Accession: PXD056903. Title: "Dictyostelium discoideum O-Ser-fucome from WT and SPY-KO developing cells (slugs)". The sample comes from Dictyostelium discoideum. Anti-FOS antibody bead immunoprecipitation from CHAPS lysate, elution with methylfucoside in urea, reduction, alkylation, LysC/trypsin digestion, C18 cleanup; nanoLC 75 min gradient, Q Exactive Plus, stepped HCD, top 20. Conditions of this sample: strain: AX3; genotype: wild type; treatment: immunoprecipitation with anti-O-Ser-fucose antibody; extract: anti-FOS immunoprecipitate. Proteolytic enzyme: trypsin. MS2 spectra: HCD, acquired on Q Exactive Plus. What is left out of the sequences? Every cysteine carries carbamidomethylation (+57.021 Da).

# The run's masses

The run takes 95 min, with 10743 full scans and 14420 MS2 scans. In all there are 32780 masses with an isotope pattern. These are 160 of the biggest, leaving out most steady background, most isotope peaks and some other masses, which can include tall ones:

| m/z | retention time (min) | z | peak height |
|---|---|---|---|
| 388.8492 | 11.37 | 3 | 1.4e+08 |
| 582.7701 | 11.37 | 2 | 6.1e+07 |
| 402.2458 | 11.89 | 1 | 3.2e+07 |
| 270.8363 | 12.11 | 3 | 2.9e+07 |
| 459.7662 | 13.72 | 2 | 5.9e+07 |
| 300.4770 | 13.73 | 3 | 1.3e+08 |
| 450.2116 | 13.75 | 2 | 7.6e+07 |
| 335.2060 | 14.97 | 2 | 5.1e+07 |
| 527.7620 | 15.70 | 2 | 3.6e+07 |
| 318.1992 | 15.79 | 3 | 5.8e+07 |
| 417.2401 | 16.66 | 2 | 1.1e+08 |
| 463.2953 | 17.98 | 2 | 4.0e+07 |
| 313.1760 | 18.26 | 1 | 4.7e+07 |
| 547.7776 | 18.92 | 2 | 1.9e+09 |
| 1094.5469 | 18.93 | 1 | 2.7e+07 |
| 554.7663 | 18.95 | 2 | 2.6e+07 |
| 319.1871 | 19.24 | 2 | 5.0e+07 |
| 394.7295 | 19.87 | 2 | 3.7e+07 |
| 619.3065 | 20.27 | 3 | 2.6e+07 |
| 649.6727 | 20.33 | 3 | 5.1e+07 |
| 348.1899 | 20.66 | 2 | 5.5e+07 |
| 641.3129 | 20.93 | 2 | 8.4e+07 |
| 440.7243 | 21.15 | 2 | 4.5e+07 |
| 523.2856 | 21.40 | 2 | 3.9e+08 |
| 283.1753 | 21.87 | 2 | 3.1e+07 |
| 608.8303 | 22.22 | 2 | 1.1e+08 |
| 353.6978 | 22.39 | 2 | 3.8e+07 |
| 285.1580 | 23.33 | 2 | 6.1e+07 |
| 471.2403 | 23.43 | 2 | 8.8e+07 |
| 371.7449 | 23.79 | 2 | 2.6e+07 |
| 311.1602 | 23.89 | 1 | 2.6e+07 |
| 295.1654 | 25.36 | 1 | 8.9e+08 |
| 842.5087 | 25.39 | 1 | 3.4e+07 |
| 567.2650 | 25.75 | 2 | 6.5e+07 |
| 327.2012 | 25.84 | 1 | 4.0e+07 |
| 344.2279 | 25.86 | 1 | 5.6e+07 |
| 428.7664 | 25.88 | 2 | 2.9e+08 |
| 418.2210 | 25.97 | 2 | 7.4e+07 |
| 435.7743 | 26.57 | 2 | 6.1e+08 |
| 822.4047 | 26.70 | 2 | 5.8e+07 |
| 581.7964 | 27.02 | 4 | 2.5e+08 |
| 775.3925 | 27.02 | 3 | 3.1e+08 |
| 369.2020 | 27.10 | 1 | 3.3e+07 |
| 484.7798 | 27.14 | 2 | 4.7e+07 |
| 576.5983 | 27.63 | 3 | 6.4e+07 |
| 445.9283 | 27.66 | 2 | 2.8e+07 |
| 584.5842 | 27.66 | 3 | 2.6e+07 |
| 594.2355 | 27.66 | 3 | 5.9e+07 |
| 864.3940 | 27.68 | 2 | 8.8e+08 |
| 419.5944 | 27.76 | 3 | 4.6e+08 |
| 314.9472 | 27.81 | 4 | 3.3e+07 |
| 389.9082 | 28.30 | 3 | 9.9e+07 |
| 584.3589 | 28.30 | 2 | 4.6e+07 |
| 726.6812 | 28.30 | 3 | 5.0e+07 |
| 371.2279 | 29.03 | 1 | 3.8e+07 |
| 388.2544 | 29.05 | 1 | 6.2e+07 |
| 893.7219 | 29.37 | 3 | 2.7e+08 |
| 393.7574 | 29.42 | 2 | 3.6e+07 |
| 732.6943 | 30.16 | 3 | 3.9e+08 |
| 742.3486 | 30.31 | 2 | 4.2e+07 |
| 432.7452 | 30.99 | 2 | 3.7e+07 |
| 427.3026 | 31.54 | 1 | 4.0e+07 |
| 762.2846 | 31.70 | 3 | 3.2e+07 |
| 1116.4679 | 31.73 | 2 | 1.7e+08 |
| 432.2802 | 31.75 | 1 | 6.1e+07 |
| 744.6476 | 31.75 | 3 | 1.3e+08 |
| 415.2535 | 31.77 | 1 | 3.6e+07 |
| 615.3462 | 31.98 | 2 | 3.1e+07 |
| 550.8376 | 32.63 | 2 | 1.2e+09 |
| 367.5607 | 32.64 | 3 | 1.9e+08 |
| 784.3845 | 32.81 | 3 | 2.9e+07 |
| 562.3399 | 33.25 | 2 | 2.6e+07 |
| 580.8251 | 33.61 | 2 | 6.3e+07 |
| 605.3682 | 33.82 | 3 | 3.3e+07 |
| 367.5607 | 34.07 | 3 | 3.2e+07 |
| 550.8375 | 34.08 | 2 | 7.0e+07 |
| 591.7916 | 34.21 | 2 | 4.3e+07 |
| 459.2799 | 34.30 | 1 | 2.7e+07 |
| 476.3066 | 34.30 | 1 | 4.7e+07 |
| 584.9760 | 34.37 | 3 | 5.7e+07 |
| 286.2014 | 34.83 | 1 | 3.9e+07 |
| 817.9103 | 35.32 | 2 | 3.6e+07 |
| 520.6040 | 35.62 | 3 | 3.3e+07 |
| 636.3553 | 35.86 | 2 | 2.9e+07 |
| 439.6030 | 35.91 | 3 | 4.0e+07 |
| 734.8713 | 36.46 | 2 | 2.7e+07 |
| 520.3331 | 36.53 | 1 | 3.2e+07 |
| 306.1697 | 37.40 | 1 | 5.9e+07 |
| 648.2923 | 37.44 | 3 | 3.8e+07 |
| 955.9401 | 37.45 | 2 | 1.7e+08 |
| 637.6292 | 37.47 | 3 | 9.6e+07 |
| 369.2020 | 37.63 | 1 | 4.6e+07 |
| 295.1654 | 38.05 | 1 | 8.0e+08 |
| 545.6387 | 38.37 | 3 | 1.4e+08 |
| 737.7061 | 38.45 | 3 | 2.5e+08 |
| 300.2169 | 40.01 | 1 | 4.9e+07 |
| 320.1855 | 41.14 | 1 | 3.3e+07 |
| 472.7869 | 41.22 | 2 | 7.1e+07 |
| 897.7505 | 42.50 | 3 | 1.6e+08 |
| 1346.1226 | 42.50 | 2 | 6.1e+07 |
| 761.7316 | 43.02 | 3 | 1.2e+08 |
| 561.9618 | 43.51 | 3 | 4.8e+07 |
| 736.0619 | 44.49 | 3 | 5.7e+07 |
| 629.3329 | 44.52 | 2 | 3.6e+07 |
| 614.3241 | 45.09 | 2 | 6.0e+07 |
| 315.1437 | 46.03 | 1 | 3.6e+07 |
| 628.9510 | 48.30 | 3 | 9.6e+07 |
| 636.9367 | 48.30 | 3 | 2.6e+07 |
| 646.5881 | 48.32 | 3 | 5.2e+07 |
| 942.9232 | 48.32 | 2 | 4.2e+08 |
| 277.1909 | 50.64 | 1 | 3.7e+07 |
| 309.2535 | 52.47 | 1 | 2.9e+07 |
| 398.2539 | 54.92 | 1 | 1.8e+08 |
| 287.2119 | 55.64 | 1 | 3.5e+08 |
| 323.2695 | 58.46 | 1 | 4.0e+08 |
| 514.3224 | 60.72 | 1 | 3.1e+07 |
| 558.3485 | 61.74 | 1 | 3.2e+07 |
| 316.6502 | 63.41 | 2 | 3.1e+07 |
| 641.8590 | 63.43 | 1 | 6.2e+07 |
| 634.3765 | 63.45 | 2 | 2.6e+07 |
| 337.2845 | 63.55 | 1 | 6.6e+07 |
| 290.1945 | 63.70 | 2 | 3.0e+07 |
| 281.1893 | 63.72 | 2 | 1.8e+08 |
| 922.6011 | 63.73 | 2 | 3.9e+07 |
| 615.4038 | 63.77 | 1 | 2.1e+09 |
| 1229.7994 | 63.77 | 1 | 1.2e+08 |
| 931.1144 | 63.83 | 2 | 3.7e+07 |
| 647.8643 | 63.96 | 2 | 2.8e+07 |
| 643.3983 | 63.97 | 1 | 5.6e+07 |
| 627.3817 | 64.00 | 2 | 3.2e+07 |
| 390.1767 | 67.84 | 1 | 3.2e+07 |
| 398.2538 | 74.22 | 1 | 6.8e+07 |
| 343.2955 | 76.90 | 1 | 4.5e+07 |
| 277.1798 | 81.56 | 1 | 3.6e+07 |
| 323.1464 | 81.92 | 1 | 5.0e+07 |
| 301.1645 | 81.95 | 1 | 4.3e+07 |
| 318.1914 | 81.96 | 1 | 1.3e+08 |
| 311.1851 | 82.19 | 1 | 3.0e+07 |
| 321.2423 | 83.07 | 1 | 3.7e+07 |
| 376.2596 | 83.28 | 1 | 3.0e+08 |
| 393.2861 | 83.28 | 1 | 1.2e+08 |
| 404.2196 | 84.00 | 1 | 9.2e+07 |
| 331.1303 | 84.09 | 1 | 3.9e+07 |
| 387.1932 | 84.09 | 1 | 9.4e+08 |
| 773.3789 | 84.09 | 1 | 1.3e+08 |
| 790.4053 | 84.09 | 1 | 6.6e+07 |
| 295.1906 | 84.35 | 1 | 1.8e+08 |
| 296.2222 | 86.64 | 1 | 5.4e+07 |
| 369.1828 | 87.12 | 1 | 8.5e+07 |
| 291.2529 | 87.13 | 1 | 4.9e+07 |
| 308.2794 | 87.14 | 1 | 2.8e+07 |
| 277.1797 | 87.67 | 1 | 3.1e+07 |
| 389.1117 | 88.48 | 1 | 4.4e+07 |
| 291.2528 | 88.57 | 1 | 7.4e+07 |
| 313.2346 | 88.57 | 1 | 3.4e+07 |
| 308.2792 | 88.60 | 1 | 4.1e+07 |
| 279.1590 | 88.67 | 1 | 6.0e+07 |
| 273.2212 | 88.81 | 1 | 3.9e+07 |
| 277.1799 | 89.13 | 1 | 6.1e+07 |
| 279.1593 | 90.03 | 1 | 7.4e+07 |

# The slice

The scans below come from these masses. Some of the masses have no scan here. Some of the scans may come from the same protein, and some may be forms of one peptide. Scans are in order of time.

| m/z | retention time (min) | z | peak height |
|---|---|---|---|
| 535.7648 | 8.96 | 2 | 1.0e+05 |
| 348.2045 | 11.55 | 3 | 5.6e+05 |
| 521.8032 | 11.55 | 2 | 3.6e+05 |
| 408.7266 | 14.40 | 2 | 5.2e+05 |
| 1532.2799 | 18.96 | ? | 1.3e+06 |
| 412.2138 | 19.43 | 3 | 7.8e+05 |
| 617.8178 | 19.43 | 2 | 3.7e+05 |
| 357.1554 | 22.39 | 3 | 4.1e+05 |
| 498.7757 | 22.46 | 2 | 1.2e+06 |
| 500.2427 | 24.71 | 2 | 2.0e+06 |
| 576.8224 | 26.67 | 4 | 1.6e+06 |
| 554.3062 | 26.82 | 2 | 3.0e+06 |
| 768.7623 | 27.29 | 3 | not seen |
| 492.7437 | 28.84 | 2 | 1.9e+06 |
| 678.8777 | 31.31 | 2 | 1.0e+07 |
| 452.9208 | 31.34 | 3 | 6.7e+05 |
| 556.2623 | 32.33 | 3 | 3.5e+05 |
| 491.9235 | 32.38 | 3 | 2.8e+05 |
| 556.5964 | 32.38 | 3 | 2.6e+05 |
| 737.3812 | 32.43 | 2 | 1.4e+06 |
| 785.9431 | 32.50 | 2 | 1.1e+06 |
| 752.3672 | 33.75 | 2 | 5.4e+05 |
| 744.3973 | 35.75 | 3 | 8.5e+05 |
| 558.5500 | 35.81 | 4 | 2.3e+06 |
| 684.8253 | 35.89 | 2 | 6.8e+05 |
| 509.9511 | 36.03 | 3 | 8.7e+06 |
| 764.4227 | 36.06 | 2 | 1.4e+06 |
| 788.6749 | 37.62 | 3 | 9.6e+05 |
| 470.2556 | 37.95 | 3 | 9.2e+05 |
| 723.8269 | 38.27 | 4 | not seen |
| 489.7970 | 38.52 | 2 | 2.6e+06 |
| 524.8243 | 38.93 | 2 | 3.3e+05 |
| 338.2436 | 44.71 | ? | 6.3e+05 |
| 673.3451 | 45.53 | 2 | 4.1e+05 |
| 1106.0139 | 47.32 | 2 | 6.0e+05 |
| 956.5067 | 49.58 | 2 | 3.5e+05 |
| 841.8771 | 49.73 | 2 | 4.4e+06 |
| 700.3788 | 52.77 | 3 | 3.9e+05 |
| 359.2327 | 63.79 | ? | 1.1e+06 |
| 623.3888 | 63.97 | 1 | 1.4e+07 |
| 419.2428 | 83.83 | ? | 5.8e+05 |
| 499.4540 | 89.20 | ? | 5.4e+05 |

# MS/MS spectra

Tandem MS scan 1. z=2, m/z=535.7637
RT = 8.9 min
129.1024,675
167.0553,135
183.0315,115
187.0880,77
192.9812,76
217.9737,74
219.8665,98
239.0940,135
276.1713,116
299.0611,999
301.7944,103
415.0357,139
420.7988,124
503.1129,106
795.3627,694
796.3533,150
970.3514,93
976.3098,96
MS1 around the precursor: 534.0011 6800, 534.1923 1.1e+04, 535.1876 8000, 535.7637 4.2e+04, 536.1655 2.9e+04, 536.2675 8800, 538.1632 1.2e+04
Interpreted peaks: -
Peptide: no peptide assigned

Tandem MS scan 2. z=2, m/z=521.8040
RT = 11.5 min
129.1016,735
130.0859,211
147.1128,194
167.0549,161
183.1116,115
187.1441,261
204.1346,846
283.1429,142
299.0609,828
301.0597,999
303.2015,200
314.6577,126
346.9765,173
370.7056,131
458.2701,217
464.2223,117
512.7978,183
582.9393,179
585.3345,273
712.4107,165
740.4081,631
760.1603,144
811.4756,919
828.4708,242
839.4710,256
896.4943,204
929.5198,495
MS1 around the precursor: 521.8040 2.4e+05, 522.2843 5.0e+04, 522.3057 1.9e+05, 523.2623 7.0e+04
Interpreted peaks:
147.1128,y1
204.1346,y2
303.2015,y3
585.3345,y6
828.4708,y8
929.5198,y9
458.2701,b4
740.4081,b7
370.7056,b7²⁺
839.4710,b8
896.4943,b9
129.1016,y1-H2O
130.0859,y1-NH3
187.1441,a2
712.4107,a7
811.4756,a8
512.7978,parent-H2O²⁺
Peptide: ITSRPGQVGK [0.99]

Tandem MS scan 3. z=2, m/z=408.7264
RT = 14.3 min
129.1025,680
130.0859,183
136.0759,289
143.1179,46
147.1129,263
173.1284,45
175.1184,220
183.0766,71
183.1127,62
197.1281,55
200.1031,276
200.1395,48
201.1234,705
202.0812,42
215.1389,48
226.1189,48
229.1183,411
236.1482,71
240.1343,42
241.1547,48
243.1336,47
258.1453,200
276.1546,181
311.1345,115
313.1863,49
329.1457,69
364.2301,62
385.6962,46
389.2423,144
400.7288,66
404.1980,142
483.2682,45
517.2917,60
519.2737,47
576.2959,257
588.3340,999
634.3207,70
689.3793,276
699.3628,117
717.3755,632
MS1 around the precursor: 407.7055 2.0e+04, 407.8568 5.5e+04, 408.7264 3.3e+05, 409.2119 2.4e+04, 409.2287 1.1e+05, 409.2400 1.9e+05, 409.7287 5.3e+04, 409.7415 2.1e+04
Interpreted peaks:
147.1129,y1
276.1546,y2
389.2423,y3
517.2917,y4
588.3340,y5
717.3755,y6
229.1183,b2
129.1025,y1-H2O
130.0859,y1-NH3
258.1453,y2-H2O
699.3628,y6-H2O
201.1234,a2
200.1031,AQ internal
215.1389,IE-CO internal
243.1336,IE internal
311.1345,EAQ-H2O internal
313.1863,AQI internal
329.1457,EAQ internal
Peptide: VEAQIEK [0.99]

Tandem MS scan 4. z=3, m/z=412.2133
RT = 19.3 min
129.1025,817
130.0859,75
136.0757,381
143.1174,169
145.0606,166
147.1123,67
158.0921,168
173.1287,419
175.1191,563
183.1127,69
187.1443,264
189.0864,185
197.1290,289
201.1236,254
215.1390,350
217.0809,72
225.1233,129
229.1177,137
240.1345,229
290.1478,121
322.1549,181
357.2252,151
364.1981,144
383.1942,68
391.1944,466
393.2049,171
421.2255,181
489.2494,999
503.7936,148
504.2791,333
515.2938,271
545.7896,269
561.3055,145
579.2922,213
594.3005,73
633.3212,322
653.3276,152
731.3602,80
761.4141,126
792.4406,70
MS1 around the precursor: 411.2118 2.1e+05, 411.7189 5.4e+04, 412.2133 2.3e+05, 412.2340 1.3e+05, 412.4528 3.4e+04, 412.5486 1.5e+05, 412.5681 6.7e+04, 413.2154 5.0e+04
Interpreted peaks:
175.1191,y1
290.1478,y2
391.1944,y3
504.2791,y4
633.3212,y5
761.4141,y6
489.2494,y8²⁺
545.7896,y9²⁺
364.1981,y9³⁺
393.2049,y10³⁺
145.0606,b2
731.3602,b7
158.0921,y1-NH3
240.1345,b3-H2O
173.1287,SI-CO internal
183.1127,SI-H2O internal
187.1443,IT-CO internal
189.0864,SE-CO internal
197.1290,IT-H2O internal
201.1236,SI internal
215.1390,IT internal
217.0809,SE internal
Peptide: GSISEKEITDR [0.99]

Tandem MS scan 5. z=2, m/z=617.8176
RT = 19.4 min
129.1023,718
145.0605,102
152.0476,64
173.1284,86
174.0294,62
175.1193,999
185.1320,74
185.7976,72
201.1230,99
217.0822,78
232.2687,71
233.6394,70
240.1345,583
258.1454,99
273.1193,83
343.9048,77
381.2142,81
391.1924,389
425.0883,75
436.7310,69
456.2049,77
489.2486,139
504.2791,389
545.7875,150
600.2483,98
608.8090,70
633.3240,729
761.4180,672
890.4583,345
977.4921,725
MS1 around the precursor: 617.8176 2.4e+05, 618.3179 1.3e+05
The same neutral mass as scan 4, at another charge and at about the same time. Recurring here: that scan's b2, y1, y3, y4, y5, y6, y8²⁺ and y9²⁺.
Interpreted peaks:
175.1193,y1
391.1924,y3
504.2791,y4
633.3240,y5
761.4180,y6
381.2142,y6²⁺
890.4583,y7
977.4921,y8
489.2486,y8²⁺
545.7875,y9²⁺
145.0605,b2
258.1454,b3
273.1193,y2-NH3
436.7310,y7-H2O²⁺
240.1345,b3-H2O
456.2049,b5-H2O
608.8090,parent-H2O²⁺
173.1284,SI-CO internal
201.1230,SI internal
217.0822,SE internal
Peptide: GSISEKEITDR [0.99]

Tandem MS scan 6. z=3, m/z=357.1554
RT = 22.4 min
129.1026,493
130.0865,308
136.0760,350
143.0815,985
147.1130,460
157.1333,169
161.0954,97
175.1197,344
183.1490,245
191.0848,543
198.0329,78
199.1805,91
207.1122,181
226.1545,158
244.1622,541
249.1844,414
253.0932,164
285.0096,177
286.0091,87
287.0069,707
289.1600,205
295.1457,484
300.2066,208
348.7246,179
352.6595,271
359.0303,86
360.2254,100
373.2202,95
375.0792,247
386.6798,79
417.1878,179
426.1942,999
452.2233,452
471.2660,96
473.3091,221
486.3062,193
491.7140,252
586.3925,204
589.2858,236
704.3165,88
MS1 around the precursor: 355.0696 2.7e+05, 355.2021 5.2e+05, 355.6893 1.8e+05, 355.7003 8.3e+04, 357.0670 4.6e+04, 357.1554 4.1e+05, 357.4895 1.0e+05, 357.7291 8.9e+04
Interpreted peaks:
175.1197,y1
289.1600,y2
452.2233,y3
589.2858,y4
295.1457,y4²⁺
704.3165,y5
352.6595,y5²⁺
426.1942,y6²⁺
491.7140,y7²⁺
417.1878,y6-H2O²⁺
191.0848,a2
136.0760,Y immonium
Peptide: SMFDHYNR [0.99]

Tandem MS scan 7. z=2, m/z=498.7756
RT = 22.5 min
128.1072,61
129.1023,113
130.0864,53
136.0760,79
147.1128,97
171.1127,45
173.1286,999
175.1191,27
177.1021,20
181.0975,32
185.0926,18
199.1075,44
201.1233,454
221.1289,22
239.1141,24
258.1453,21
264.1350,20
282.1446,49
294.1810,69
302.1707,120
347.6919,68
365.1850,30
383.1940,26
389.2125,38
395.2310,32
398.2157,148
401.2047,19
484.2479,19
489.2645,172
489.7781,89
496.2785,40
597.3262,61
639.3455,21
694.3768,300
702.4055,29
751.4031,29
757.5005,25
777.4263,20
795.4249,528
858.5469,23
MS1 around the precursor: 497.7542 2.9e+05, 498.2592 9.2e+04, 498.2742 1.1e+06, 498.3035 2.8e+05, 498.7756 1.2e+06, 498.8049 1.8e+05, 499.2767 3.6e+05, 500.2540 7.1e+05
Interpreted peaks:
147.1128,y1
294.1810,y2
395.2310,y3
496.2785,y4
597.3262,y5
694.3768,y6
347.6919,y6²⁺
795.4249,y7
398.2157,y7²⁺
201.1233,b2
302.1707,b3
129.1023,y1-H2O
130.0864,y1-NH3
389.2125,y7-H2O²⁺
173.1286,a2
489.2645,parent-H2O²⁺
171.1127,TP-CO internal
181.0975,TP-H2O internal
199.1075,TP internal
401.2047,TPTT internal
Peptide: TVTPTTTFK with an M+1 precursor [0.99]

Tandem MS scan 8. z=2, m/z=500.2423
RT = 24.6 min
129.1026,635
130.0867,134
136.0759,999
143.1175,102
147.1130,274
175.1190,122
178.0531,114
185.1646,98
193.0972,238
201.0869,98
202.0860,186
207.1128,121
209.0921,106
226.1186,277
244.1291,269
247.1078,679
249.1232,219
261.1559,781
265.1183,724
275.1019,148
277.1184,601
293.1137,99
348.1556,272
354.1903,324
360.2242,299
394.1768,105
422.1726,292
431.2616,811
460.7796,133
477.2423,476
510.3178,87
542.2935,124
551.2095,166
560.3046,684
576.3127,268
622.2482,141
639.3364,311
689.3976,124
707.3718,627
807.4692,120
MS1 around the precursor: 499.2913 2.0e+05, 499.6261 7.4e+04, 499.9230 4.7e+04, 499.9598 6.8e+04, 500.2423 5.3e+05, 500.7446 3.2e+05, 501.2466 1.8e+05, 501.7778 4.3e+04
Interpreted peaks:
147.1130,y1
261.1559,y2
360.2242,y3
431.2616,y4
560.3046,y5
707.3718,y6
354.1903,y6²⁺
293.1137,b2
129.1026,y1-H2O
130.0867,y1-NH3
244.1291,y2-NH3
542.2935,y5-H2O
275.1019,b2-H2O
422.1726,b3-H2O
551.2095,b4-H2O
622.2482,b5-H2O
265.1183,a2
201.0869,EA internal
249.1232,FE-CO internal
277.1184,FE internal
348.1556,FEA internal
136.0759,Y immonium
Peptide: EYFEAVNK [0.99]
Probably co-isolated: KSIHEIVLVGGSTR (3+, m/z 499.29): y1 175.1190, y5 477.2423, y6 576.3127, y7 689.3976, b7 807.4692

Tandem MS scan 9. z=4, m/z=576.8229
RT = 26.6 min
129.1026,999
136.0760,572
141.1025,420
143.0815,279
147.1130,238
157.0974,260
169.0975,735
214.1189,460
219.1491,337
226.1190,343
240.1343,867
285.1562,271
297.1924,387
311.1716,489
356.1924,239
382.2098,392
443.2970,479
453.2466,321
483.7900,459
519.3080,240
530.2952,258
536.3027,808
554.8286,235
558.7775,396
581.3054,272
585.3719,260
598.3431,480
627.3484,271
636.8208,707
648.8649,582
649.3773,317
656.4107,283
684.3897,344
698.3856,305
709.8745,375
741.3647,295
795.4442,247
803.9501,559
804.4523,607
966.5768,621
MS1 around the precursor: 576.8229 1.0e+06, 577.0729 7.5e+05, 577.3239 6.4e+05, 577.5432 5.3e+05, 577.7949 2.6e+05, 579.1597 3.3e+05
Interpreted peaks:
147.1130,y1
443.2970,y4
585.3719,y6
656.4107,y7
966.5768,y11
483.7900,y11²⁺
519.3080,y12²⁺
554.8286,y13²⁺
598.3431,y14²⁺
648.8649,y15²⁺
684.3897,y16²⁺
803.9501,y19²⁺
536.3027,y19³⁺
157.0974,b2
627.3484,b8
698.3856,b9
795.4442,b10
226.1190,b3-H2O
129.1026,a2
141.1025,AP-CO internal
143.0815,AA internal
169.0975,AP internal
214.1189,AAA internal
240.1343,AAP internal
285.1562,AAAA internal
297.1924,PAK internal
311.1716,AAAP internal
382.2098,PAAAA internal
453.2466,PAAAAA internal
804.4523,y19²⁺ isotope
Peptide: VGSVAAAAAPAAATSAAPAAAAAAPAKK [0.99]

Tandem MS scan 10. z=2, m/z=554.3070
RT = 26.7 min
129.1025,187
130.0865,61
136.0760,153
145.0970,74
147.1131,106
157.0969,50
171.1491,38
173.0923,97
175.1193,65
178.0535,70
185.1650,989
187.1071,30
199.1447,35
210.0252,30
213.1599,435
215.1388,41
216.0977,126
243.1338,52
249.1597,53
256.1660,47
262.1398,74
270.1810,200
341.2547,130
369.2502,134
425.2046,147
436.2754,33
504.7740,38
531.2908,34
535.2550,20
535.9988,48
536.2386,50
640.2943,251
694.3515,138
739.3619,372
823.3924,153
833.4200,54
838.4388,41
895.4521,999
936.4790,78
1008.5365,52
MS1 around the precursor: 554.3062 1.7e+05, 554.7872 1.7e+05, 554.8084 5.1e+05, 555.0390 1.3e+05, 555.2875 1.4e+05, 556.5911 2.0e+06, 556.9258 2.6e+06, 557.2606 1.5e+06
Interpreted peaks:
147.1131,y1
262.1398,y2
425.2046,y3
640.2943,y5
739.3619,y6
838.4388,y7
895.4521,y8
1008.5365,y9
504.7740,y9²⁺
213.1599,b2
270.1810,b3
369.2502,b4
129.1025,y1-H2O
130.0865,y1-NH3
535.2550,y4-H2O
536.2386,y4-NH3
185.1650,a2
341.2547,a4
157.0969,GV internal
171.1491,VV-CO internal
187.1071,VS internal
199.1447,VV internal
216.0977,SQ internal
256.1660,GVV internal
136.0760,Y immonium
Peptide: VIGVVSQYDK [0.99]

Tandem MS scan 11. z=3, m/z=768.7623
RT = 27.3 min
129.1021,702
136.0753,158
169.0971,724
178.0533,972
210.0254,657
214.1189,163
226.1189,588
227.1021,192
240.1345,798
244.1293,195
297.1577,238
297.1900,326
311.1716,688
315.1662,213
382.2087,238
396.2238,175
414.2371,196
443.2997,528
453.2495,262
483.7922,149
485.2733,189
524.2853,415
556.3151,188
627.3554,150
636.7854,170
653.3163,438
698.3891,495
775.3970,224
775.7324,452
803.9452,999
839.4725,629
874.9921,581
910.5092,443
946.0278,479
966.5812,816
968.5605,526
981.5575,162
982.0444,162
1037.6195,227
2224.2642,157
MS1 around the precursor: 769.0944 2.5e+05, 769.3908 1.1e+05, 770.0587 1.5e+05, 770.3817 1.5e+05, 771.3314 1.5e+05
The same neutral mass as scan 9, in a different charge state. Recurring here: that scan's b8, b9, y4, y11, y11²⁺ and y19²⁺.
Interpreted peaks:
443.2997,y4
966.5812,y11
483.7922,y11²⁺
1037.6195,y12
803.9452,y19²⁺
839.4725,y20²⁺
874.9921,y21²⁺
910.5092,y22²⁺
946.0278,y23²⁺
981.5575,y24²⁺
244.1293,b3
414.2371,b5
485.2733,b6
556.3151,b7
627.3554,b8
698.3891,b9
226.1189,b3-H2O
396.2238,b5-H2O
129.1021,a2
169.0971,AP internal
214.1189,AAA internal
240.1345,AAP internal
311.1716,AAAP internal
315.1662,GSVA internal
382.2087,PAAAA internal
453.2495,PAAAAA internal
Peptide: VGSVAAAAAPAAATSAAPAAAAAAPAKK [0.90]

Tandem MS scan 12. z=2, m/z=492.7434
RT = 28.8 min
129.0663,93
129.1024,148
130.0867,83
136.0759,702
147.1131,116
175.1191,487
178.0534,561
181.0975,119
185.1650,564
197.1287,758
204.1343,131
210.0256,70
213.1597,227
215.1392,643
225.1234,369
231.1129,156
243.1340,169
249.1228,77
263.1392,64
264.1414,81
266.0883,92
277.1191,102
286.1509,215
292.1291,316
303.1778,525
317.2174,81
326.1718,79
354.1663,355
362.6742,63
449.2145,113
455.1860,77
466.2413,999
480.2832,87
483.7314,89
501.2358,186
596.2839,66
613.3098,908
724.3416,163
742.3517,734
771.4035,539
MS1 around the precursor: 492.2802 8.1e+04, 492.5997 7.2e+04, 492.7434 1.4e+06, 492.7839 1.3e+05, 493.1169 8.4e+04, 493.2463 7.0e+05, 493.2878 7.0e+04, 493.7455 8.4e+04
Interpreted peaks:
175.1191,y1
303.1778,y2
466.2413,y3
613.3098,y4
742.3517,y5
243.1340,b2
286.1509,y2-NH3
449.2145,y3-NH3
596.2839,y4-NH3
724.3416,y5-H2O
362.6742,y5-H2O²⁺
225.1234,b2-H2O
354.1663,b3-H2O
501.2358,b4-H2O
215.1392,a2
249.1228,EF-CO internal
277.1191,EF internal
292.1291,YQ internal
136.0759,Y immonium
Peptide: ELEFYQR [0.99]

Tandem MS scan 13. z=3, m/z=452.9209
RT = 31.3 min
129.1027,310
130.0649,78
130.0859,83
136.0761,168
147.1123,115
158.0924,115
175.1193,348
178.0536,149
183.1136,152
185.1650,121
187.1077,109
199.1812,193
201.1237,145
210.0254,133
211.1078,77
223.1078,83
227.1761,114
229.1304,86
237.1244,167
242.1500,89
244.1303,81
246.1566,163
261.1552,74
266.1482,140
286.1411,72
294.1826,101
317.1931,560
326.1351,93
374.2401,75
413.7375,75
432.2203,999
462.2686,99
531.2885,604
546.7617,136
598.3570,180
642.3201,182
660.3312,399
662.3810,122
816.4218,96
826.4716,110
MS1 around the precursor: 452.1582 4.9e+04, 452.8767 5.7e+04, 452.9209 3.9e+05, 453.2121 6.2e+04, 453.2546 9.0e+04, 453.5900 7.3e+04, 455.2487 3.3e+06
Interpreted peaks:
175.1193,y1
246.1566,y2
317.1931,y3
432.2203,y4
531.2885,y5
266.1482,y5²⁺
660.3312,y6
816.4218,y8
227.1761,b2
598.3570,b6
826.4716,b8
158.0924,y1-NH3
229.1304,y2-NH3
642.3201,y6-H2O
199.1812,a2
187.1077,SV internal
242.1500,LQ internal
244.1303,SVG internal
286.1411,GVE internal
Peptide: ILQSVGVEVDAAR [0.99]

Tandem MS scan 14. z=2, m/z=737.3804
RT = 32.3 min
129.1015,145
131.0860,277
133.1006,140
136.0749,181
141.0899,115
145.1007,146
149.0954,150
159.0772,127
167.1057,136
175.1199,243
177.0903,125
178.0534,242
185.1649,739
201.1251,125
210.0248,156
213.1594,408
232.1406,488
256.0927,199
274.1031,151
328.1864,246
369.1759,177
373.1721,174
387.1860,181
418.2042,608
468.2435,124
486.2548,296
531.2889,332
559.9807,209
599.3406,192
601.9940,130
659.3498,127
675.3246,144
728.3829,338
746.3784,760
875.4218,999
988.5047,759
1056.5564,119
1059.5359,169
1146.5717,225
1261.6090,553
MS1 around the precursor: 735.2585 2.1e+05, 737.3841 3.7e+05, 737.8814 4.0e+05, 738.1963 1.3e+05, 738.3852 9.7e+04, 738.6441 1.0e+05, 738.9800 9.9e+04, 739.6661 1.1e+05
Interpreted peaks:
175.1199,y1
232.1406,y2
418.2042,y4
531.2889,y5
659.3498,y6
746.3784,y7
875.4218,y8
988.5047,y9
1059.5359,y10
1146.5717,y11
1261.6090,y12
213.1594,b2
328.1864,b3
486.2548,b5
599.3406,b6
728.3829,b7
1056.5564,b10
468.2435,b5-H2O
185.1649,a2
159.0772,SA internal
256.0927,DSA-H2O internal
274.1031,DSA internal
387.1860,LDSA internal
Peptide: VLDSAIESQIGEGR [0.99]

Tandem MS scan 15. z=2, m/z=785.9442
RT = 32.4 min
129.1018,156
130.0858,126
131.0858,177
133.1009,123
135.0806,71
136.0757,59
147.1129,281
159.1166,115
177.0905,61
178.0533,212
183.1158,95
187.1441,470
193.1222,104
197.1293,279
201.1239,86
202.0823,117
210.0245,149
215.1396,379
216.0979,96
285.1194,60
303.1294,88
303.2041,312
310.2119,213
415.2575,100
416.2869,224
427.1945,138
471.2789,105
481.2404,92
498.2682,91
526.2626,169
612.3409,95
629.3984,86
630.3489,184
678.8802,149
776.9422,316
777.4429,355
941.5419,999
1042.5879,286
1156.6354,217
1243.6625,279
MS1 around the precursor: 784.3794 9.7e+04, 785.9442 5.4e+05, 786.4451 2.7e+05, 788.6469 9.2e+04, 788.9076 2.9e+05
Interpreted peaks:
147.1129,y1
303.2041,y3
416.2869,y4
629.3984,y6
941.5419,y9
471.2789,y9²⁺
1042.5879,y10
1156.6354,y11
1243.6625,y12
678.8802,y13²⁺
215.1396,b2
415.2575,b4
630.3489,b6
129.1018,y1-H2O
130.0858,y1-NH3
197.1293,b2-H2O
310.2119,b3-H2O
612.3409,b6-H2O
187.1441,a2
776.9422,parent-H2O²⁺
777.4429,parent-NH3²⁺
201.1239,IS internal
202.0823,SN internal
216.0979,NT internal
285.1194,SNT-H2O internal
303.1294,SNT internal
427.1945,PTNN internal
526.2626,PTNNV internal
Peptide: ITISNTPTNNVIGVK [0.99]

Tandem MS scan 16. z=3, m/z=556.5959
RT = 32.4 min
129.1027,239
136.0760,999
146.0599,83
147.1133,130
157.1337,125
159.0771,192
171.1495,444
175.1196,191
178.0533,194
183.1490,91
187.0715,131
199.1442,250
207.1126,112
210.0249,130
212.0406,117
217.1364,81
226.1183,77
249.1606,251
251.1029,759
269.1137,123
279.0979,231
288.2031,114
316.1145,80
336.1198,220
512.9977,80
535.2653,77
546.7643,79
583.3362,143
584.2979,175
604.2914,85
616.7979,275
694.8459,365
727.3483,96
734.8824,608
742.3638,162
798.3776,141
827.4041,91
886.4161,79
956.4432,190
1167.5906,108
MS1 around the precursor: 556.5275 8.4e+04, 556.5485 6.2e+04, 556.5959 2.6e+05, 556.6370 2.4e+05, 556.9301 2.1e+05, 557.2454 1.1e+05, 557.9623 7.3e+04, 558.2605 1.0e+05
Interpreted peaks:
175.1196,y1
288.2031,y2
583.3362,y5
827.4041,y7
956.4432,y8
535.2653,y9²⁺
616.7979,y10²⁺
694.8459,y12²⁺
279.0979,b2
336.1198,b3
251.1029,a2
136.0760,Y immonium
Peptide: DYGVYIEEDGHTIR with an M+1 precursor [0.99]

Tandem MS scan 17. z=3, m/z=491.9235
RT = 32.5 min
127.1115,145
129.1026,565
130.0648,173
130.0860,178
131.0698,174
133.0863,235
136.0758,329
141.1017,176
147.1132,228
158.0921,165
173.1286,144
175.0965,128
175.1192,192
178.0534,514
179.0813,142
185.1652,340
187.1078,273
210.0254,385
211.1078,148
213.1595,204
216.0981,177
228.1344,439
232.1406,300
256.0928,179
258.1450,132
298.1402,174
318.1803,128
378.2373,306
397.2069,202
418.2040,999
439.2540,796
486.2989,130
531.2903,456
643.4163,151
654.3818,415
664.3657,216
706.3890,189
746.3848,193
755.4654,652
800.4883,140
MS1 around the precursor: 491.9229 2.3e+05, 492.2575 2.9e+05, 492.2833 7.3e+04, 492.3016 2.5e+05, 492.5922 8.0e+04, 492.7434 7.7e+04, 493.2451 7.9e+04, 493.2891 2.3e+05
The same neutral mass as scan 14, in a different charge state and at about the same time. Recurring here: that scan's b2, y1, y2, y4, y5 and y7.
Interpreted peaks:
175.1192,y1
232.1406,y2
418.2040,y4
531.2903,y5
746.3848,y7
213.1595,b2
158.0921,y1-NH3
397.2069,b4-H2O
185.1652,a2
Peptide: VLDSAIESQIGEGR [0.90]

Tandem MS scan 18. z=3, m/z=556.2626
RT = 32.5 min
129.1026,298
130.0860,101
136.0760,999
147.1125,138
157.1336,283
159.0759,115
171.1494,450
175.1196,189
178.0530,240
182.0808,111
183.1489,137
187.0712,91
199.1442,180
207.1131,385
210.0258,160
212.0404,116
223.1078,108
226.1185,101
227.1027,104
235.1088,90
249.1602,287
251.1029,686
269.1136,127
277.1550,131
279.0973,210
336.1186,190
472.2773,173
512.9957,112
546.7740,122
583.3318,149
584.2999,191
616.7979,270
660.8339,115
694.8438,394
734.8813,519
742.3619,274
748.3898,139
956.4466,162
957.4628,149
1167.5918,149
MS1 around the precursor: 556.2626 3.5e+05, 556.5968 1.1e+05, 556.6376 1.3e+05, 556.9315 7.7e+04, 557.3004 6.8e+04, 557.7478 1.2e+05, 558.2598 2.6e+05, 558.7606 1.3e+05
Interpreted peaks:
175.1196,y1
583.3318,y5
956.4466,y8
616.7979,y10²⁺
694.8438,y12²⁺
279.0973,b2
336.1186,b3
251.1029,a2
136.0760,Y immonium
Peptide: DYGVYIEEDGHTIR [0.90]

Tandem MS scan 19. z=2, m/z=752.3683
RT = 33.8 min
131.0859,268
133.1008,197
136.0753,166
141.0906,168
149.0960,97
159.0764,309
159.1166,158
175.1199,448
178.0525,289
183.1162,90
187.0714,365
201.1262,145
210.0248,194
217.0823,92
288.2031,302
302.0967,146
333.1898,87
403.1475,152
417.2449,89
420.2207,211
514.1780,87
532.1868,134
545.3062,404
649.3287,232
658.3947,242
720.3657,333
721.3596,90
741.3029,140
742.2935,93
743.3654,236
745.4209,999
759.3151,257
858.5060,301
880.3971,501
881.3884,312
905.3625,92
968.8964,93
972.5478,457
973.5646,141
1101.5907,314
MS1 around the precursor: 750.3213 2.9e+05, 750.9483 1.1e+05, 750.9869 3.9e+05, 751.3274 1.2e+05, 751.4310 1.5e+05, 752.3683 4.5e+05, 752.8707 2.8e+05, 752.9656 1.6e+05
Interpreted peaks:
175.1199,y1
288.2031,y2
417.2449,y3
545.3062,y4
658.3947,y5
745.4209,y6
858.5060,y7
972.5478,y8
1101.5907,y9
187.0714,b2
302.0967,b3
403.1475,b4
532.1868,b5
759.3151,b7
514.1780,b5-H2O
741.3029,b7-H2O
742.2935,b7-NH3
159.0764,a2
743.3654,parent-H2O²⁺
217.0823,DT internal
Peptide: DADTENLSIQEIR [0.99]

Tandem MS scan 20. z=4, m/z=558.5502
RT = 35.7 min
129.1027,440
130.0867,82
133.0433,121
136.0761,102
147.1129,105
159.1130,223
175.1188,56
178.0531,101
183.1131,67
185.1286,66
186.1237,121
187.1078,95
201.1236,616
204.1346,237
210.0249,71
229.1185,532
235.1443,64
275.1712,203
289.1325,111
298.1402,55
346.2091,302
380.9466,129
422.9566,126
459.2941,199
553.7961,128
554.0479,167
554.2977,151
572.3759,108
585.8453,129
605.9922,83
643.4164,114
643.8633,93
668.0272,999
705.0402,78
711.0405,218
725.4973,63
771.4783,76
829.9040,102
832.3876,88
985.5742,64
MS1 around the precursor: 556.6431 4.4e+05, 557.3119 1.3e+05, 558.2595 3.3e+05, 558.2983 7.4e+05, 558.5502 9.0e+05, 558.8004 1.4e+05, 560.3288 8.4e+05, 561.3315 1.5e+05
Interpreted peaks:
147.1129,y1
204.1346,y2
275.1712,y3
346.2091,y4
459.2941,y5
572.3759,y6
643.4164,y7
771.4783,y8
985.5742,y10
585.8453,y12²⁺
605.9922,y17³⁺
668.0272,y19³⁺
711.0405,y20³⁺
229.1185,b2
832.3876,b7
829.9040,b15²⁺
129.1027,y1-H2O
130.0867,y1-NH3
186.1237,y2-H2O
187.1078,y2-NH3
298.1402,b3-H2O
201.1236,a2
553.7961,parent-H2O⁴⁺
554.0479,parent-NH3⁴⁺
185.1286,AL internal
289.1325,CK internal
133.0433,C(cam) immonium
554.2977,parent-NH3⁴⁺ isotope
Peptide: VESVCKELDGKDVQALIAAGK with an M+1 precursor [0.99]

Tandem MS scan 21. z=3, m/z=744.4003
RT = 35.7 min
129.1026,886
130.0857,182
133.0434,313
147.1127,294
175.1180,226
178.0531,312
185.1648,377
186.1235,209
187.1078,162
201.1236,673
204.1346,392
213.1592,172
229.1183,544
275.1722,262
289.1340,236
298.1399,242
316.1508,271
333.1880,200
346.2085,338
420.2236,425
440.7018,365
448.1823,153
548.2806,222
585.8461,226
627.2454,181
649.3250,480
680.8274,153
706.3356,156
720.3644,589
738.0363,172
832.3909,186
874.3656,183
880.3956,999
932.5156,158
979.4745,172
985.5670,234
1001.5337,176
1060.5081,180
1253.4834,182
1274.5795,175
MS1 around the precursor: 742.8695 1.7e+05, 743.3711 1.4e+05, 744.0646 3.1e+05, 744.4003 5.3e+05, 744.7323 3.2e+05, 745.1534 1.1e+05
Interpreted peaks:
147.1127,y1
204.1346,y2
275.1722,y3
346.2085,y4
985.5670,y10
585.8461,y12²⁺
1001.5337,y19²⁺
229.1183,b2
316.1508,b3
832.3909,b7
1060.5081,b9
680.8274,b12²⁺
129.1026,y1-H2O
130.0857,y1-NH3
186.1235,y2-H2O
187.1078,y2-NH3
298.1399,b3-H2O
201.1236,a2
133.0434,C(cam) immonium
Peptide: VESVCKELDGKDVQALIAAGK with an M+1 precursor [0.99]

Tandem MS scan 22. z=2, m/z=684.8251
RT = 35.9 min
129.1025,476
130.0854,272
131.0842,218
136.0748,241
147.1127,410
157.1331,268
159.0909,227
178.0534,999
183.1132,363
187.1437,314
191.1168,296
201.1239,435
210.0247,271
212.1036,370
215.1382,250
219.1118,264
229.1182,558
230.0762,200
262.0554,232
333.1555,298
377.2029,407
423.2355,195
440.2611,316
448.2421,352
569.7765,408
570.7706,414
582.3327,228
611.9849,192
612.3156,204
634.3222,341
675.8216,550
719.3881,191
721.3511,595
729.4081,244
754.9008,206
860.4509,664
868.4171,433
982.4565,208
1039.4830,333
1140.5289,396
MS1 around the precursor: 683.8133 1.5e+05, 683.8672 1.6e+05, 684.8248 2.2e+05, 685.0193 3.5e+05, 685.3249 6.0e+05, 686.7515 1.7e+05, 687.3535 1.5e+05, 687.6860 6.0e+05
Interpreted peaks:
147.1127,y1
377.2029,y3
448.2421,y4
634.3222,y5
721.3511,y6
868.4171,y7
982.4565,y8
1039.4830,y9
1140.5289,y10
570.7706,y10²⁺
229.1182,b2
129.1025,y1-H2O
130.0854,y1-NH3
201.1239,a2
675.8216,parent-H2O²⁺
159.0909,W immonium
Peptide: LDTGNFSWATEK [0.99]

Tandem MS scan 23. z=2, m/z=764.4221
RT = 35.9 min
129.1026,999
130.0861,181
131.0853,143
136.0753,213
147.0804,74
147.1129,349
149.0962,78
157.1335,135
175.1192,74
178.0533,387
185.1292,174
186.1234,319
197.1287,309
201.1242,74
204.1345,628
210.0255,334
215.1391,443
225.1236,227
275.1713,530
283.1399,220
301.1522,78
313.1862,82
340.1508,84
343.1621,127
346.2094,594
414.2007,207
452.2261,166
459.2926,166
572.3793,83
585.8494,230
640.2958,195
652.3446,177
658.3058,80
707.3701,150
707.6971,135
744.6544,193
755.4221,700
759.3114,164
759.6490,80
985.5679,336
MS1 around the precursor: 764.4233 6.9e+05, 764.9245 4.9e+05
Interpreted peaks:
147.1129,y1
204.1345,y2
275.1713,y3
346.2094,y4
459.2926,y5
572.3793,y6
985.5679,y10
585.8494,y12²⁺
658.3058,b6
129.1026,y1-H2O
130.0861,y1-NH3
186.1234,y2-H2O
225.1236,b2-H2O
340.1508,b3-H2O
640.2958,b6-H2O
215.1391,a2
755.4221,parent-H2O²⁺
157.1335,AL-CO internal
185.1292,AL internal
301.1522,DGK internal
313.1862,QAL internal
343.1621,DVQ internal
414.2007,DVQA internal
Peptide: ELDGKDVQALIAAGK [0.99]

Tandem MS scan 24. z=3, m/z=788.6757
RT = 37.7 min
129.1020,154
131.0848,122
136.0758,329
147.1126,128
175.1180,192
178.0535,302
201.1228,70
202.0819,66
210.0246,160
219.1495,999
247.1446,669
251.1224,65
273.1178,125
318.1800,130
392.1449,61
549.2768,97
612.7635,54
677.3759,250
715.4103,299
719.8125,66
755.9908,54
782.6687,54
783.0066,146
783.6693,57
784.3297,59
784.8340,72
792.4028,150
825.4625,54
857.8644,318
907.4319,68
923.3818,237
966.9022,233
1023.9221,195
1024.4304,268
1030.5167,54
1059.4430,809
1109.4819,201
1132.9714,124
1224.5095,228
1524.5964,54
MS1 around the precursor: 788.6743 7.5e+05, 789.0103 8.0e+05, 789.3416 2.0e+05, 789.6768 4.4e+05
Interpreted peaks:
175.1180,y1
549.2768,y4
677.3759,y5
792.4028,y6
907.4319,y7
1109.4819,y9
1224.5095,y10
612.7635,y10²⁺
719.8125,y12²⁺
784.3297,y13²⁺
857.8644,y14²⁺
923.3818,y15²⁺
966.9022,y16²⁺
1023.9221,y17²⁺
1059.4430,y18²⁺
1132.9714,y19²⁺
247.1446,b2
318.1800,b3
219.1495,a2
782.6687,parent-H2O³⁺
783.0066,parent-NH3³⁺
202.0819,NS internal
273.1178,ANS internal
392.1449,FED internal
784.8340,y13²⁺ isotope
1024.4304,y17²⁺ isotope
Peptide: VFANSMFEDVDSDDDKCITR [0.99]

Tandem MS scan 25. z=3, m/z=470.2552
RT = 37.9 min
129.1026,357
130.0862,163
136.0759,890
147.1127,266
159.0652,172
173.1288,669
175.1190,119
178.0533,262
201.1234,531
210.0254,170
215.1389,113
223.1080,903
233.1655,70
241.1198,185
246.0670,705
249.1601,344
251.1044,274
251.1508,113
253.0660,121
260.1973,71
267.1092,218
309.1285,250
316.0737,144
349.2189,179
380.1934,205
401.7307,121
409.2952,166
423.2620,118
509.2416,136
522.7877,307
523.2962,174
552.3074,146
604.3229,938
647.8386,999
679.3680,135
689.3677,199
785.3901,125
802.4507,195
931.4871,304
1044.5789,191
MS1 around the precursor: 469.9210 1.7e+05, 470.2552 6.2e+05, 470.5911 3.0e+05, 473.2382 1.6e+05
Interpreted peaks:
147.1127,y1
260.1973,y2
423.2620,y3
552.3074,y4
689.3677,y5
802.4507,y6
401.7307,y6²⁺
931.4871,y7
1044.5789,y8
522.7877,y8²⁺
604.3229,y9²⁺
647.8386,y10²⁺
201.1234,b2
129.1026,y1-H2O
130.0862,y1-NH3
173.1288,a2
223.1080,SY-CO internal
251.1044,SY internal
251.1508,IH internal
267.1092,HE internal
380.1934,EIH internal
136.0759,Y immonium
Peptide: LSYLEIHEYLK with an M+1 precursor [0.99]

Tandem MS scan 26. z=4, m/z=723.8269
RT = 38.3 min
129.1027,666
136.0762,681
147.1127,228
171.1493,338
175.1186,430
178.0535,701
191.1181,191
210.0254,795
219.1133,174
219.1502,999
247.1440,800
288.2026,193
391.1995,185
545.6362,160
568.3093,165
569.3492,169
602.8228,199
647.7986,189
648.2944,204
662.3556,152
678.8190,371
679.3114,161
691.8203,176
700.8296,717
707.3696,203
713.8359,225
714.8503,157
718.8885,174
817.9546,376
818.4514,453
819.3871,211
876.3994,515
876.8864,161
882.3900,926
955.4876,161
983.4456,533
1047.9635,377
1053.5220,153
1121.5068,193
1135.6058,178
Interpreted peaks:
175.1186,y1
288.2026,y2
602.8228,y9²⁺
876.3994,y14²⁺
983.4456,y16²⁺
1047.9635,y17²⁺
1121.5068,y18²⁺
882.3900,y22³⁺
247.1440,b2
219.1502,a2
Peptide: VFANSMFEDVDSDDDKCITREELR with an M+1 precursor [0.90]

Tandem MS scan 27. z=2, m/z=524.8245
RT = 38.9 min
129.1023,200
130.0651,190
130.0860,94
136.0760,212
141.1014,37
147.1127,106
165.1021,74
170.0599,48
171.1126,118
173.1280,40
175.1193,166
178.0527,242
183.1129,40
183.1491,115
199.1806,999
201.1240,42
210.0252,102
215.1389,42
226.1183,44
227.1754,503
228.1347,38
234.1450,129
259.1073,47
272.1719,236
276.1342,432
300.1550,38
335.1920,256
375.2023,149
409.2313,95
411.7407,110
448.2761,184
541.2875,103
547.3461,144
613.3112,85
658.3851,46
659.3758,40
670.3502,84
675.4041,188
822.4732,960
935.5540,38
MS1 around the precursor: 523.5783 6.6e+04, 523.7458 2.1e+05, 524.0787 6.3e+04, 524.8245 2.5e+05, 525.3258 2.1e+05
Interpreted peaks:
147.1127,y1
234.1450,y2
335.1920,y3
448.2761,y4
547.3461,y5
675.4041,y6
822.4732,y7
411.7407,y7²⁺
935.5540,y8
227.1754,b2
129.1023,y1-H2O
130.0860,y1-NH3
199.1806,a2
215.1389,IT internal
228.1347,QV internal
276.1342,FQ internal
375.2023,FQV internal
Peptide: LIFQVITSK [0.99]

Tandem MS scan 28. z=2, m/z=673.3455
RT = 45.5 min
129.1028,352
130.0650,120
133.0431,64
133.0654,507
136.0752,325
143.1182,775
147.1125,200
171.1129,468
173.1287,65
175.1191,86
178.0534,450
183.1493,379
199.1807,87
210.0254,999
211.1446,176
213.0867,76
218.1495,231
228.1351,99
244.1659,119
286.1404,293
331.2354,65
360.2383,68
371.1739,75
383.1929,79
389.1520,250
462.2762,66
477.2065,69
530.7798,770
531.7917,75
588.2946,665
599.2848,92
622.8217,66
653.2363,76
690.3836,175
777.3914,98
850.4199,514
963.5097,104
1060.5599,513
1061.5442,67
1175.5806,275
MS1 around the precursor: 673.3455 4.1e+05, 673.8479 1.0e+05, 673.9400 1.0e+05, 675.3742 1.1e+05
Interpreted peaks:
147.1125,y1
218.1495,y2
331.2354,y3
462.2762,y4
690.3836,y6
850.4199,y7
963.5097,y8
1060.5599,y9
530.7798,y9²⁺
1175.5806,y10
588.2946,y10²⁺
171.1129,b2
286.1404,b3
383.1929,b4
129.1028,y1-H2O
143.1182,a2
183.1493,PI-CO internal
211.1446,PI internal
213.0867,DP internal
371.1739,PIC internal
389.1520,CLD internal
599.2848,PICLD internal
133.0431,C(cam) immonium
Peptide: GIDPICLDMLAK [0.99]

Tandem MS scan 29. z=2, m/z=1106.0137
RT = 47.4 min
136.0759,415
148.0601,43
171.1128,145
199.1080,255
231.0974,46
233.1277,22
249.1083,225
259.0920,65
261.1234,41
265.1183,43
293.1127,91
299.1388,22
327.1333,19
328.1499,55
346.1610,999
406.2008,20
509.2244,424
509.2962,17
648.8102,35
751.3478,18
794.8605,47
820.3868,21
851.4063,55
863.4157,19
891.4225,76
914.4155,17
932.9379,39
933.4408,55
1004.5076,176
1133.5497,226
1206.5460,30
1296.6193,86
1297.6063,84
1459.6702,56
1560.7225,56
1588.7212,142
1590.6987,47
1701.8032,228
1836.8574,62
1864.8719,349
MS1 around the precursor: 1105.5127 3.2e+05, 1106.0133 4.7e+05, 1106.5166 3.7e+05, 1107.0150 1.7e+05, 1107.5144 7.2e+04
Interpreted peaks:
148.0601,y1
249.1083,y2
346.1610,y3
509.2244,y4
751.3478,y6
914.4155,y7
259.0920,b2
820.3868,b6
891.4225,b7
1004.5076,b8
1133.5497,b9
1296.6193,b10
648.8102,b10²⁺
1459.6702,b11
1588.7212,b12
794.8605,b12²⁺
1701.8032,b13
851.4063,b13²⁺
1864.8719,b14
932.9379,b14²⁺
328.1499,y3-H2O
231.0974,a2
1560.7225,a12
171.1128,PT-CO internal
199.1080,PT internal
233.1277,YP-CO internal
261.1234,YP internal
265.1183,EY-CO internal
293.1127,EY internal
299.1388,YY-CO internal
327.1333,YY internal
406.2008,IEY internal
136.0759,Y immonium
933.4408,b14²⁺ isotope
Peptide: EELREYAIEYYEIYPTE with an M+1 precursor [0.99]

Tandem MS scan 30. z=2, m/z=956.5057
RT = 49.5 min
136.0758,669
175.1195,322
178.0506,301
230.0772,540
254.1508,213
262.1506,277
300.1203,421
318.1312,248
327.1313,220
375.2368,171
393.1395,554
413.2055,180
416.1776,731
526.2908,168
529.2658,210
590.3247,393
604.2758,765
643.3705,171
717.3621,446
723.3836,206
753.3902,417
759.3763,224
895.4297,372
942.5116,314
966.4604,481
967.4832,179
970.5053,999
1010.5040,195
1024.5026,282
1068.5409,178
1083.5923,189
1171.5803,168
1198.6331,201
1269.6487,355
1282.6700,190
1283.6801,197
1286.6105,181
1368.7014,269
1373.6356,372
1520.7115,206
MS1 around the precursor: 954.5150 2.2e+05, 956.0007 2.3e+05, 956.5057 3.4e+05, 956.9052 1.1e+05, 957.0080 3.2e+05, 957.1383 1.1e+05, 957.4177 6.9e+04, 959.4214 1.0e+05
Interpreted peaks:
604.2758,y5
717.3621,y6
970.5053,y9
1083.5923,y10
1198.6331,y11
1269.6487,y12
1368.7014,y13
318.1312,b3
643.3705,b6
942.5116,b9
300.1203,b3-H2O
413.2055,b4-H2O
526.2908,b5-H2O
254.1508,PGV internal
327.1313,PND internal
Peptide: SETILVADLPGVLPNDMK [0.90]

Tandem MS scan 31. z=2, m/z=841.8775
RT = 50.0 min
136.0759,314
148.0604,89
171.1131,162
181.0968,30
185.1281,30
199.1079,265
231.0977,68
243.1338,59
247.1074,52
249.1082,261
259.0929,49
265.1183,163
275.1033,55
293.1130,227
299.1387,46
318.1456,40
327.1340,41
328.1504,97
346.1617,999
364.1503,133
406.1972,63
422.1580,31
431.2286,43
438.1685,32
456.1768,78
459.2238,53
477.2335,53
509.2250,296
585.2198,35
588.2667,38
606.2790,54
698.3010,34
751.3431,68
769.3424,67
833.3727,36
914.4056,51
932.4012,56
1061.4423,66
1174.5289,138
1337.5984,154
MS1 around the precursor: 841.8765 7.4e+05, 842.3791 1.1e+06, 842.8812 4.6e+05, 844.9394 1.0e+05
Interpreted peaks:
148.0604,y1
249.1082,y2
346.1617,y3
509.2250,y4
751.3431,y6
914.4056,y7
293.1130,b2
364.1503,b3
477.2335,b4
606.2790,b5
769.3424,b6
932.4012,b7
1061.4423,b8
1174.5289,b9
1337.5984,b10
231.0977,y2-H2O
328.1504,y3-H2O
275.1033,b2-H2O
459.2238,b4-H2O
588.2667,b5-H2O
265.1183,a2
833.3727,parent-NH3²⁺
171.1131,PT-CO internal
181.0968,PT-H2O internal
185.1281,AI internal
199.1079,PT internal
243.1338,IE internal
299.1387,YY-CO internal
327.1340,YY internal
406.1972,IEY internal
438.1685,EYY-H2O internal
456.1768,EYY internal
585.2198,EYYE internal
136.0759,Y immonium
Peptide: EYAIEYYEIYPTE [0.99]

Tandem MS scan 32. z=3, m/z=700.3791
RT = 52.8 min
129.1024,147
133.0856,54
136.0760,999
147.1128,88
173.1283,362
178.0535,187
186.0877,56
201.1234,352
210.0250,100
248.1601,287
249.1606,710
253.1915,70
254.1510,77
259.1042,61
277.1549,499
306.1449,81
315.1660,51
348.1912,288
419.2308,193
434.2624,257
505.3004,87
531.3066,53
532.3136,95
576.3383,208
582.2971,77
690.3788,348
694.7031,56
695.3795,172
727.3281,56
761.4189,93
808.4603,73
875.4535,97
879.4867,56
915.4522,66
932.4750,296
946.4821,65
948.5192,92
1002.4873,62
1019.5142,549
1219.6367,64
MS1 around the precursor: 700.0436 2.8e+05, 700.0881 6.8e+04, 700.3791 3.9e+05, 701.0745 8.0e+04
Interpreted peaks:
147.1128,y1
248.1601,y2
434.2624,y4
505.3004,y5
576.3383,y6
690.3788,y7
761.4189,y8
875.4535,y9
932.4750,y10
1019.5142,y11
1219.6367,y13
277.1549,b2
348.1912,b3
419.2308,b4
582.2971,b5
695.3795,b6
808.4603,b7
879.4867,b8
129.1024,y1-H2O
915.4522,y10-NH3
1002.4873,y11-NH3
948.5192,b9-H2O
249.1606,a2
173.1283,SL-CO internal
186.0877,NA internal
201.1234,SL internal
259.1042,SGN internal
306.1449,AAY internal
136.0760,Y immonium
Peptide: YLAAYLLASLSGNANAASVTK with an M+1 precursor [0.99]

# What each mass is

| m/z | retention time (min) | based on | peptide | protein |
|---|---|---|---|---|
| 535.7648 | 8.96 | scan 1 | no label | - |
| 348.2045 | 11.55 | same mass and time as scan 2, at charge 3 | ITSRPGQVGK | rps8 |
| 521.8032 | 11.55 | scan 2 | ITSRPGQVGK | rps8 |
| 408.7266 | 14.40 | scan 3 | VEAQIEK | cbpE |
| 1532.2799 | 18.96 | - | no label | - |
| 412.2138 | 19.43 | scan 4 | GSISEKEITDR | ndufab1 |
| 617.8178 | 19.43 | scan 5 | GSISEKEITDR | ndufab1 |
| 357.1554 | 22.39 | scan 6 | SMFDHYNR | cbpE |
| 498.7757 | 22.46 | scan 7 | TVTPTTTFK with an M+1 precursor | ndufab1 |
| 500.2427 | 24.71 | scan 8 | EYFEAVNK | prdx4 |
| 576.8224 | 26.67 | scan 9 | VGSVAAAAAPAAATSAAPAAAAAAPAKK | rplp2 |
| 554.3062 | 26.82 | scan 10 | VIGVVSQYDK | ndufab1 |
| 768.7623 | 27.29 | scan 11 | VGSVAAAAAPAAATSAAPAAAAAAPAKK | rplp2 |
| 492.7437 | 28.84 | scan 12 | ELEFYQR | rps8 |
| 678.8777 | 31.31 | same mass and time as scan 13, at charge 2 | ILQSVGVEVDAAR | rplp2 |
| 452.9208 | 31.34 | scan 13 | ILQSVGVEVDAAR | rplp2 |
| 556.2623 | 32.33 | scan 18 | DYGVYIEEDGHTIR | prdx4 |
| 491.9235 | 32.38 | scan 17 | VLDSAIESQIGEGR | rps8 |
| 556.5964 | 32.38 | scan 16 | DYGVYIEEDGHTIR with an M+1 precursor | prdx4 |
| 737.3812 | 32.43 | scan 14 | VLDSAIESQIGEGR | rps8 |
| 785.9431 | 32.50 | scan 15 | ITISNTPTNNVIGVK | hspL |
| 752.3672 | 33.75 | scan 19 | DADTENLSIQEIR | cbpE |
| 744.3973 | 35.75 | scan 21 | VESVCKELDGKDVQALIAAGK with an M+1 precursor | rplp2 |
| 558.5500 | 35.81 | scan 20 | VESVCKELDGKDVQALIAAGK with an M+1 precursor | rplp2 |
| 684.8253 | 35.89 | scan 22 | LDTGNFSWATEK | rps8 |
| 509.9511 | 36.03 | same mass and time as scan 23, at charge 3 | ELDGKDVQALIAAGK | rplp2 |
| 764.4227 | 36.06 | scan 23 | ELDGKDVQALIAAGK | rplp2 |
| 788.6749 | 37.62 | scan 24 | VFANSMFEDVDSDDDKCITR | cbpD1 |
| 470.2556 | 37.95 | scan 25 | LSYLEIHEYLK with an M+1 precursor | cbpE |
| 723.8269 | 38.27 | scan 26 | VFANSMFEDVDSDDDKCITREELR with an M+1 precursor | cbpD1 |
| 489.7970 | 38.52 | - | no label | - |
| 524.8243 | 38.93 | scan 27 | LIFQVITSK | psmC4 |
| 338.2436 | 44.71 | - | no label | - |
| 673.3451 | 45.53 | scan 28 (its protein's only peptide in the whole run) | GIDPICLDMLAK | cct6 (rests on one peptide) |
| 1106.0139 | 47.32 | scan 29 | EELREYAIEYYEIYPTE with an M+1 precursor | cbpD1 |
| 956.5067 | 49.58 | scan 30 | SETILVADLPGVLPNDMK | hspL |
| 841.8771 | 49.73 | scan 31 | EYAIEYYEIYPTE | cbpD1 |
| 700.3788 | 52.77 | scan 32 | YLAAYLLASLSGNANAASVTK with an M+1 precursor | rplp2 |
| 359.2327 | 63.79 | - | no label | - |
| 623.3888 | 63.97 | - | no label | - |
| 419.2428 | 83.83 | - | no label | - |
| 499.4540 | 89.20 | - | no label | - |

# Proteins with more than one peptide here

- Scans 2, 12, 14, 17 and 22: 4 peptides of Small ribosomal subunit protein eS8 (rps8, Q54E24). These scans cover residues 64-75, 159-172, 177-186 and 196-202 of its 211 residues.
- Scans 3, 6, 19 and 25: 4 peptides of Calcium-binding protein E (cbpE, Q869S9). These scans cover residues 4-10, 47-67 and 159-169 of its 180 residues.
- Scans 4, 5, 7 and 10: 3 peptides of Acyl carrier protein, mitochondrial (ndufab1, Q54E22). These scans cover residues 38-58 and 63-71 of its 120 residues.
- Scans 8, 16 and 18: 2 peptides of Peroxiredoxin-4 (prdx4, Q555L5). These scans cover residues 174-187 and 252-259 of its 259 residues.
- Scans 9, 11, 13, 20, 21, 23 and 32: 5 peptides of Large ribosomal subunit protein P2 (rplp2, P22683). These scans cover residues 3-57 and 60-87 of its 106 residues.
- Scans 15 and 30: 2 peptides of Small heat shock protein hspL (hspL, Q55GH8). These scans cover residues 35-52 and 109-123 of its 132 residues.
- Scans 24, 26, 29 and 31: 4 peptides of Calcium-binding protein 4a (cbpD1, Q54RF4). These scans cover residues 126-162 of its 162 residues.